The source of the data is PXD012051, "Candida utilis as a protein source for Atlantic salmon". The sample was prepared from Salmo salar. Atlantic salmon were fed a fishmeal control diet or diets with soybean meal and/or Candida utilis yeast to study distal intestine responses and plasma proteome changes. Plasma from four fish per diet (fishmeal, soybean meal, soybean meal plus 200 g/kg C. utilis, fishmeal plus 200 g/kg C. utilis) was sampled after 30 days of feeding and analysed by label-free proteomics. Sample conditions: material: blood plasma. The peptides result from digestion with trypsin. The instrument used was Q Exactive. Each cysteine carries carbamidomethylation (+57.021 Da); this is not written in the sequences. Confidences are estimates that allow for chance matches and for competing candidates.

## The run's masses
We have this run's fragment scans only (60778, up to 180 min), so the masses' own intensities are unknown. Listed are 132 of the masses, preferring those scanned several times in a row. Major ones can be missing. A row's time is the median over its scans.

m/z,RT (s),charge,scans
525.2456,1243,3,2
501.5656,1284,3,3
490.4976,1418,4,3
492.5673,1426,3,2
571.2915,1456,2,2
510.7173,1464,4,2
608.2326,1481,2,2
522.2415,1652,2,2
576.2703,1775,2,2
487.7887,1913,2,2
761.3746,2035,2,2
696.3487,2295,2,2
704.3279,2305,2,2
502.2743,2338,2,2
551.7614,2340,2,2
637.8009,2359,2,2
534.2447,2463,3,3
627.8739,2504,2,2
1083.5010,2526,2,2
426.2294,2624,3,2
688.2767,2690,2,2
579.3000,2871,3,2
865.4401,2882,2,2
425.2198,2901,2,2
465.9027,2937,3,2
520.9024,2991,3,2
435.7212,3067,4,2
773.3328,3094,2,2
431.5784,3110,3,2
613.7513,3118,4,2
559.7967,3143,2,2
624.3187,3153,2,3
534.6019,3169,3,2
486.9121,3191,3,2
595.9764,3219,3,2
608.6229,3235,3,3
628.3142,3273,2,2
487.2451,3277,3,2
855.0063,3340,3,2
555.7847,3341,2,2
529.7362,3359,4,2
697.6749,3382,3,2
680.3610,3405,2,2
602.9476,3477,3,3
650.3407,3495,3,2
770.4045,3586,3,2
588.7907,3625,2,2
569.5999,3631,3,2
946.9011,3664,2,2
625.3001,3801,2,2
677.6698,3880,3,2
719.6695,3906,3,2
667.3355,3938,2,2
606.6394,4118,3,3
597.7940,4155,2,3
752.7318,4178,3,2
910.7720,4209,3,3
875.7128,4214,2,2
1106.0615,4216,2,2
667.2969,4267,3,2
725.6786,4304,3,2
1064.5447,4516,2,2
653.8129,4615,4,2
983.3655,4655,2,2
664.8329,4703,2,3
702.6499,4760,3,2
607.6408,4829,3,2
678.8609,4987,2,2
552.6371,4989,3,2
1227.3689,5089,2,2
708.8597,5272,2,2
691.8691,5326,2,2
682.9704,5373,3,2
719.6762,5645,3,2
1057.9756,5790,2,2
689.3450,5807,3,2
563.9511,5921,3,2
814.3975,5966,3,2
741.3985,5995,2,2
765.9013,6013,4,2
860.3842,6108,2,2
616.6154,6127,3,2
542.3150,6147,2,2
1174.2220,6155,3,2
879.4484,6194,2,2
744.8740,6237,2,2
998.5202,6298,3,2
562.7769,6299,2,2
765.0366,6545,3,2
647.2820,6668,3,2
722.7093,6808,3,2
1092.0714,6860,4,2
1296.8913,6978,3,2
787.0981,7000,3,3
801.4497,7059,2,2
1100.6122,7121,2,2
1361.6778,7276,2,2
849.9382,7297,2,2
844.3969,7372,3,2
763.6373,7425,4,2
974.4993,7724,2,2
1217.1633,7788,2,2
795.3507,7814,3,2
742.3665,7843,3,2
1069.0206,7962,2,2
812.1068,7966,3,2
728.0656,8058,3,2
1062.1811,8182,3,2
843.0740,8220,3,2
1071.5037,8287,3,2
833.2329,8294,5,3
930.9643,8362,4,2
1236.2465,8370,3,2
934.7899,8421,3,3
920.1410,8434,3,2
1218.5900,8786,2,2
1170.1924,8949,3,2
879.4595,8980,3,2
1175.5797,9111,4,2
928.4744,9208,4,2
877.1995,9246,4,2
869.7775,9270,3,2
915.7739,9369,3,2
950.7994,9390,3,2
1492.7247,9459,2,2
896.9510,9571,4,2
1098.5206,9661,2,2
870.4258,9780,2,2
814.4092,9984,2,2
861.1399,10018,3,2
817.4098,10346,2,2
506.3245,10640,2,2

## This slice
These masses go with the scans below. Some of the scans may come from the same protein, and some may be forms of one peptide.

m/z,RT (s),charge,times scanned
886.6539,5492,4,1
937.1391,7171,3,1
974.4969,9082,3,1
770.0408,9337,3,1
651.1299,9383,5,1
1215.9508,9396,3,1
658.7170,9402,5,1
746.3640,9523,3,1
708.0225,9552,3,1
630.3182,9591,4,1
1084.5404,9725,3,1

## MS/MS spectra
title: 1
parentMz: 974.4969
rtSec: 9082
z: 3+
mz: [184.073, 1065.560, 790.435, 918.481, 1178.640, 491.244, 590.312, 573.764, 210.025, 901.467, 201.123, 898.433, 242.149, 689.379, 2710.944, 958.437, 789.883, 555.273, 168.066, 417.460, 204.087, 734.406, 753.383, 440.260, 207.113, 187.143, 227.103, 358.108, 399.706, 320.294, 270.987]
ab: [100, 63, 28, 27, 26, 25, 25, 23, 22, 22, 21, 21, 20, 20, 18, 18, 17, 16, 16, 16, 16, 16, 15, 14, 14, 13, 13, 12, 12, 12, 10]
Proposed sequence: QFKPLADDLQAQMEQLFQTVVDQTK
Match confidence: good
Peak labels:
y4: 491.244
y5: 590.312
y6: 689.379
y7: 790.435
y8: 918.481
y9: 1065.560
y10: 1178.640
y8-17: 901.467
b8-17: 898.433

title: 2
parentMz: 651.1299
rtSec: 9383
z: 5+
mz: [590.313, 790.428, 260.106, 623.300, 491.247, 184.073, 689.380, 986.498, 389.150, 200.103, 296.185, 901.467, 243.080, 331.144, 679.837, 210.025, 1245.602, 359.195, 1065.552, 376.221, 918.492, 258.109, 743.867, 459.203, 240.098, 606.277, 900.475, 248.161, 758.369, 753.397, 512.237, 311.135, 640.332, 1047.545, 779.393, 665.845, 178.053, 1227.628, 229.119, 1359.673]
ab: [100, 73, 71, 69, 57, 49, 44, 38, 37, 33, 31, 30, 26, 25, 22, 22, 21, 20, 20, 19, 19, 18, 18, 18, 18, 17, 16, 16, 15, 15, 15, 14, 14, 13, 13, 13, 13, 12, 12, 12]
Compared with scan 1, this peptide measures about 330.14 Da heavier. The peaks in common include scan 1's y4, y5, y6, y7, y8 and y9.
Proposed sequence: MQAQFKPLADDLQAQMEQLFQTVVDQTK
Match confidence: firm
Peak labels:
y2: 248.161
y3: 376.221
y4: 491.247
y5: 590.313
y6: 689.380
y7: 790.428
y8: 918.492
y9: 1065.552
b2: 260.106
b3: 331.144
b4: 459.203
b5: 606.277
b11: 1245.602
b11(2+): 623.300
b12(2+): 679.837
b13(2+): 743.867
b14(2+): 779.393
y3-17: 359.195
y8-18: 900.475
y8-17: 901.467
y9-18: 1047.545
b2-17: 243.080
internal QA: 200.103
internal DL: 229.119
internal EQ-18: 240.098
internal EQ: 258.109
internal QME: 389.150
internal PLADD: 512.237

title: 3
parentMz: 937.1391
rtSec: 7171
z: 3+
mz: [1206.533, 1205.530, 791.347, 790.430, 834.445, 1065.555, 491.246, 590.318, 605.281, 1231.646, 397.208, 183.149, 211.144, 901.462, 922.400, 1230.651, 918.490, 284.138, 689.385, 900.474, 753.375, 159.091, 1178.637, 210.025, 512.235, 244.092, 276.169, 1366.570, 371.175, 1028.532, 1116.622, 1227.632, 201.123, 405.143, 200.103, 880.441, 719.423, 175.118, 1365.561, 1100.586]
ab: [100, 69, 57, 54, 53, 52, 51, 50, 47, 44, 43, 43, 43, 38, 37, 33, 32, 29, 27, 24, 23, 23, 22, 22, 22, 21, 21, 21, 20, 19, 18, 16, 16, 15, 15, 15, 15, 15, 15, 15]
Compared with scan 1, this peptide measures about 112.07 Da lighter. Recurring here: scan 1's y4, y5, y6, y7, y8, y9 and y10.
Proposed sequence: FKPLADDLQAQM(+15.99)EQLFQTVVDQTK
Match confidence: good
Peak labels:
y4: 491.246
y5: 590.318
y6: 689.385
y7: 790.430
y8: 918.490
y9: 1065.555
y10: 1178.637
b2: 276.169
b8: 900.474
b9: 1028.532
b11: 1227.632
y8-17: 901.462
internal PLAD: 397.208
internal QM(+15.99)E: 405.143
internal PLADD: 512.235

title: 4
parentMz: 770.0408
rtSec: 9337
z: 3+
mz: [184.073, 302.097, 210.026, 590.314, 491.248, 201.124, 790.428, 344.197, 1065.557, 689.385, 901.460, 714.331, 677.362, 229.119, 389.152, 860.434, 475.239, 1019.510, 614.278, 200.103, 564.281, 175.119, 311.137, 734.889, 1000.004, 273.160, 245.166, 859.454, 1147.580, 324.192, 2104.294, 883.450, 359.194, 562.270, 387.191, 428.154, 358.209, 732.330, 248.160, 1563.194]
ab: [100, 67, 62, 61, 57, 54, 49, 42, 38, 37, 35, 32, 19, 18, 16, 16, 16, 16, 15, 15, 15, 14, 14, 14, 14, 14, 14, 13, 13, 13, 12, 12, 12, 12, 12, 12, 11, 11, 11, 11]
Against scan 1, the neutral mass is about 613.37 Da lighter. The peaks in common include scan 1's y4, y5, y6, y7 and y9.
Proposed sequence: ADDLQAQMEQLFQTVVDQTK
Match confidence: good
Peak labels:
y2: 248.160
y4: 491.248
y5: 590.314
y6: 689.385
y7: 790.428
y9: 1065.557
y15(2+): 883.450
b3: 302.097
b6: 614.278
y3-18: 358.209
y3-17: 359.194
y8-17: 901.460
internal QME: 389.152

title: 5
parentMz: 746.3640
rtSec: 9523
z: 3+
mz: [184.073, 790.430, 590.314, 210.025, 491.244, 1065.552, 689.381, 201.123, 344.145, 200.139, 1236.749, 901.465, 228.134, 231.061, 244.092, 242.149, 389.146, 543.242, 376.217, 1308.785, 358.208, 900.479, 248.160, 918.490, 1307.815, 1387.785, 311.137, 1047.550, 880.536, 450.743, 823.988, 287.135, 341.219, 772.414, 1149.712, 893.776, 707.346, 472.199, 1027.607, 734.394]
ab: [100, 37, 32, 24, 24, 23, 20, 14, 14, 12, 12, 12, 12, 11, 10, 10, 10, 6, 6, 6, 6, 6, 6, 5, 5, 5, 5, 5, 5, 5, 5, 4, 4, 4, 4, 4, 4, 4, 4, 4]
Against scan 4, this peptide measures about 71.03 Da lighter. Recurring here: scan 4's y2, y4, y5, y6, y7 and y9. Shifted by that mass: that scan's b3 to 231.061 (b2 here), b6 to 543.242 (b5 here).
Proposed sequence: DDLQAQMEQLFQTVVDQTK
Match confidence: firm
Peak labels:
y2: 248.160
y3: 376.217
y4: 491.244
y5: 590.314
y6: 689.381
y7: 790.430
y8: 918.490
y9: 1065.552
b2: 231.061
b3: 344.145
b4: 472.199
b5: 543.242
y3-18: 358.208
y7-18: 772.414
y8-18: 900.479
y8-17: 901.465
y8-18(2+): 450.743
y9-18: 1047.550
internal TV: 201.123
internal LQ: 242.149
internal DQ: 244.092
internal QME: 389.146

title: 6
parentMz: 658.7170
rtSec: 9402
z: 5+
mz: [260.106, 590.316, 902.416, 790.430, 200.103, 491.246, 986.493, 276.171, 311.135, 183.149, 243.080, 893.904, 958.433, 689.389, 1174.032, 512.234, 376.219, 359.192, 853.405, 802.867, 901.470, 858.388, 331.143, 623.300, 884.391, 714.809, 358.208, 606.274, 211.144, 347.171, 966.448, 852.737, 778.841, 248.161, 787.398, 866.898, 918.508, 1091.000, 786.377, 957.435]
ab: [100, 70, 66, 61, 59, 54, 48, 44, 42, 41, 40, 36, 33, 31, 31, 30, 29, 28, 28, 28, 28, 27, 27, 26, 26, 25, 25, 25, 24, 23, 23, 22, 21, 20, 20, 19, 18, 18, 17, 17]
Relative to scan 2, the neutral mass is about 37.94 Da heavier. Shared peaks include scan 2's b5, b11(2+), y2, y3, y4, y5, y6 and y7.
Proposed sequence: MQAQFKPLADDLQAQMEQLFQTVVDQTK and a calcium ion in place of two protons (+37.947 Da), position not fixed by the fragments
Match confidence: good
Peak labels:
y2: 248.161
y3: 376.219
y4: 491.246
y5: 590.316
y6: 689.389
y7: 790.430
y13(2+): 802.867
y14(2+): 866.898
y15(2+): 902.416
y16(2+): 966.448
b2: 260.106
b3: 331.143
b5: 606.274
b11(2+): 623.300
y3-18: 358.208
y3-17: 359.192
y8-17: 901.470
y14-17(2+): 858.388
y15-17(2+): 893.904
y16-18(2+): 957.435
b2-17: 243.080
internal PL-28: 183.149
internal QA: 200.103
internal PL: 211.144
internal FK: 276.171
internal AQF: 347.171
internal PLADD: 512.234

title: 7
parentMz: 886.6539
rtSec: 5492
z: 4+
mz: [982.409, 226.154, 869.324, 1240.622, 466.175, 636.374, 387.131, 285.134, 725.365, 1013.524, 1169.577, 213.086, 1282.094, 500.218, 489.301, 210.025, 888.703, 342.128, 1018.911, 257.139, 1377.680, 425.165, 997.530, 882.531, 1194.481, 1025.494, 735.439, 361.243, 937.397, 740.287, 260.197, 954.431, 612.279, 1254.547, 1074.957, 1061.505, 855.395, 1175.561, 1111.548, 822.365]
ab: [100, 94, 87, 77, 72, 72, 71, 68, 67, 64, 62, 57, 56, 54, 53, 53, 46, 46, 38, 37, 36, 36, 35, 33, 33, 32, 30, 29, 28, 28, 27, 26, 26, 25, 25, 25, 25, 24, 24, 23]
Proposed sequence: CN(-17.03)PKPCELPDETANGHYSIHAGDDFVFGATIK
Match confidence: speculative
Peak labels:
y2: 260.197
y3: 361.243
y5: 489.301
y6: 636.374
y7: 735.439
y9: 997.530
y11: 1169.577
y12: 1240.622
y13: 1377.680
y22(2+): 1175.561
b6: 740.287
b7: 869.324
b8: 982.409
b10: 1194.481
b4-17: 466.175
b18-17(2+): 1018.911
b19-18(2+): 1074.957
internal PD: 213.086
internal PK: 226.154
internal PDE: 342.128
internal PCE: 387.131
internal PCEL: 500.218
internal PKPCE: 612.279
internal PKPCEL: 725.365

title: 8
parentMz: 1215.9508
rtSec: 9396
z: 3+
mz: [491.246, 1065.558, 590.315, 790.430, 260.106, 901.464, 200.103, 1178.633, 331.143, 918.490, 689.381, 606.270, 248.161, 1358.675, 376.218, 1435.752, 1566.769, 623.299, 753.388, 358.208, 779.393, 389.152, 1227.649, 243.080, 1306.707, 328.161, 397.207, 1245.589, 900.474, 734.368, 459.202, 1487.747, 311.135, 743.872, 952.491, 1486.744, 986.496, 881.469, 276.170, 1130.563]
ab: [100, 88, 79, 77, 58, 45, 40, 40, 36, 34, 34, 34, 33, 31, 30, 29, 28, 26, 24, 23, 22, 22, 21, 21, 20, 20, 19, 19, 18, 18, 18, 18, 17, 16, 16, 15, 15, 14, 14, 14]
Against scan 2, this peptide measures about 394.22 Da heavier. Recurring here: that scan's b2, b3, b4, b5, b11, b11(2+), b13(2+) and b14(2+).
Proposed sequence: MQAQFKPLADDLQAQMEQLFQTVVDQTKALLP
Match confidence: good
Peak labels:
b2: 260.106
b3: 331.143
b4: 459.202
b5: 606.270
b6: 734.368
b10: 1130.563
b11: 1245.589
b11(2+): 623.299
b12: 1358.675
b13: 1486.744
b13(2+): 743.872
b14(2+): 779.393
b2-17: 243.080
internal QAQ: 328.161
internal QTK: 358.208
internal QME: 389.152
internal PLAD: 397.207
b13 isotope: 1487.747

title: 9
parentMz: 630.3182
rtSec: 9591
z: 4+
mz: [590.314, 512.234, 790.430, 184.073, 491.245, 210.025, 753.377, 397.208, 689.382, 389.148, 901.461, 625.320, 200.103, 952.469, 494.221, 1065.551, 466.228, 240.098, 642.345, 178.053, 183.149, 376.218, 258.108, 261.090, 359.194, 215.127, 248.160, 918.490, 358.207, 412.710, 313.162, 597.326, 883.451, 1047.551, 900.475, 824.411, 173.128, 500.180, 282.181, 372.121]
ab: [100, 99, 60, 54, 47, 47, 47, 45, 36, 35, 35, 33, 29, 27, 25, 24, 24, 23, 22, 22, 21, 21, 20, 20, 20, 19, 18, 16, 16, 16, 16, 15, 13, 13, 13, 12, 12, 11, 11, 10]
Against scan 4, the neutral mass is about 210.14 Da heavier. Shared peaks include that scan's y2, y4, y5, y6, y7 and y9. Shifted by that mass: scan 4's b3 to 512.234 (b5 here), b6 to 824.411 (b8 here).
Proposed sequence: PLADDLQAQMEQLFQTVVDQTK
Match confidence: firm
Peak labels:
y2: 248.160
y3: 376.218
y4: 491.245
y5: 590.314
y6: 689.382
y7: 790.430
y8: 918.490
y9: 1065.551
b3: 282.181
b4: 397.208
b5: 512.234
b6: 625.320
b7: 753.377
b8: 824.411
b9: 952.469
y3-18: 358.207
y3-17: 359.194
y8-18: 900.475
y8-17: 901.461
y9-18: 1047.551
b5-18: 494.221
a2: 183.149
a6: 597.326
internal QA: 200.103
internal EQ-18: 240.098
internal EQ: 258.108
internal ME: 261.090
internal QME: 389.148

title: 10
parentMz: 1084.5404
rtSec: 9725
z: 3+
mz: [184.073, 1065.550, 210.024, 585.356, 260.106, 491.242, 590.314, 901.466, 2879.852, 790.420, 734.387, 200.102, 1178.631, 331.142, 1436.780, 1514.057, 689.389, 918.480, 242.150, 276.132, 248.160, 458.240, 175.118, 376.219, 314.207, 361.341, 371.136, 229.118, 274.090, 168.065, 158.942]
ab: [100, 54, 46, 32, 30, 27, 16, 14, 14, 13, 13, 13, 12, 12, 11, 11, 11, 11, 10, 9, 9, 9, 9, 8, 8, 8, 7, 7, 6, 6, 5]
Same neutral mass as scan 2, at another charge, but 6 min later. Shared peaks include that scan's y2, y3, y4, y5, y6, y7, y8 and y9.
Proposed sequence: MQAQFKPLADDLQAQMEQLFQTVVDQTK
Match confidence: good
Peak labels:
y2: 248.160
y3: 376.219
y4: 491.242
y5: 590.314
y6: 689.389
y7: 790.420
y8: 918.480
y9: 1065.550
y10: 1178.631
b2: 260.106
b3: 331.142
y8-17: 901.466
internal QA: 200.102
internal DL: 229.118
internal LQ: 242.150
internal QF: 276.132

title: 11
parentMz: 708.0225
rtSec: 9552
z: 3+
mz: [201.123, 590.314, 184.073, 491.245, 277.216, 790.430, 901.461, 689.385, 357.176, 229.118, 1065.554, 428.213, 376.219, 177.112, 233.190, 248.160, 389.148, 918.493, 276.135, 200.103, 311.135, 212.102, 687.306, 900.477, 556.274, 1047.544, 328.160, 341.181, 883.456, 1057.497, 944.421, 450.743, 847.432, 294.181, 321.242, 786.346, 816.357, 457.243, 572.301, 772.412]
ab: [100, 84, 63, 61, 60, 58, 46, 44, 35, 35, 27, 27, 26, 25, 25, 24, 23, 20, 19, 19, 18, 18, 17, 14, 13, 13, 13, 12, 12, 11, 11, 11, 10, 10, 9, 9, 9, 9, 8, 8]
Compared with scan 5, this peptide measures about 115.02 Da lighter. Shared peaks include that scan's y2, y3, y4, y5, y6, y7, y8 and y9. Shifted by that mass: that scan's b3 to 229.118 (b2 here), b4 to 357.176 (b3 here), b5 to 428.213 (b4 here).
Proposed sequence: DLQAQMEQLFQTVVDQTK
Match confidence: firm
Peak labels:
y2: 248.160
y3: 376.219
y4: 491.245
y5: 590.314
y6: 689.385
y7: 790.430
y8: 918.493
y9: 1065.554
y15(2+): 883.456
b2: 229.118
b3: 357.176
b4: 428.213
b5: 556.274
b6: 687.306
b7: 816.357
b8: 944.421
b9: 1057.497
y5-18: 572.301
y7-18: 772.412
y8-18: 900.477
y8-17: 901.461
y8-18(2+): 450.743
y9-18: 1047.544
a2: 201.123
internal QA: 200.103
internal FQ: 276.135
internal QAQ: 328.160
internal QME: 389.148

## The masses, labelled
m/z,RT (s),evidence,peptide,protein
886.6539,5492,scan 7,CN(-17.03)PKPCELPDETANGHYSIHAGDDFVFGATIK (only a guess),"cfhl5, if the peptide is right"
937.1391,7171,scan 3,FKPLADDLQAQM(+15.99)EQLFQTVVDQTK,AFP4
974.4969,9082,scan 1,QFKPLADDLQAQMEQLFQTVVDQTK,AFP4
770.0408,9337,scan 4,ADDLQAQMEQLFQTVVDQTK,AFP4
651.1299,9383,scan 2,MQAQFKPLADDLQAQMEQLFQTVVDQTK,AFP4
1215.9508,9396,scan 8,MQAQFKPLADDLQAQMEQLFQTVVDQTKALLP,AFP4
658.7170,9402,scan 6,"MQAQFKPLADDLQAQMEQLFQTVVDQTK, carrying a calcium ion in place of two protons (+37.947 Da) at an undetermined site",AFP4
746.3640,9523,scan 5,DDLQAQMEQLFQTVVDQTK,AFP4
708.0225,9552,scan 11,DLQAQMEQLFQTVVDQTK,AFP4
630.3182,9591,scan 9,PLADDLQAQMEQLFQTVVDQTK,AFP4
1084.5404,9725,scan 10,MQAQFKPLADDLQAQMEQLFQTVVDQTK,AFP4

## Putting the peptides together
- Scans 1, 2, 3, 4, 5, 6, 8, 9, 10 and 11: 8 peptides of Type-4 ice-structuring protein LS-12 (AFP4, B5XDA4). These scans cover residues 112-143 of its 145 residues.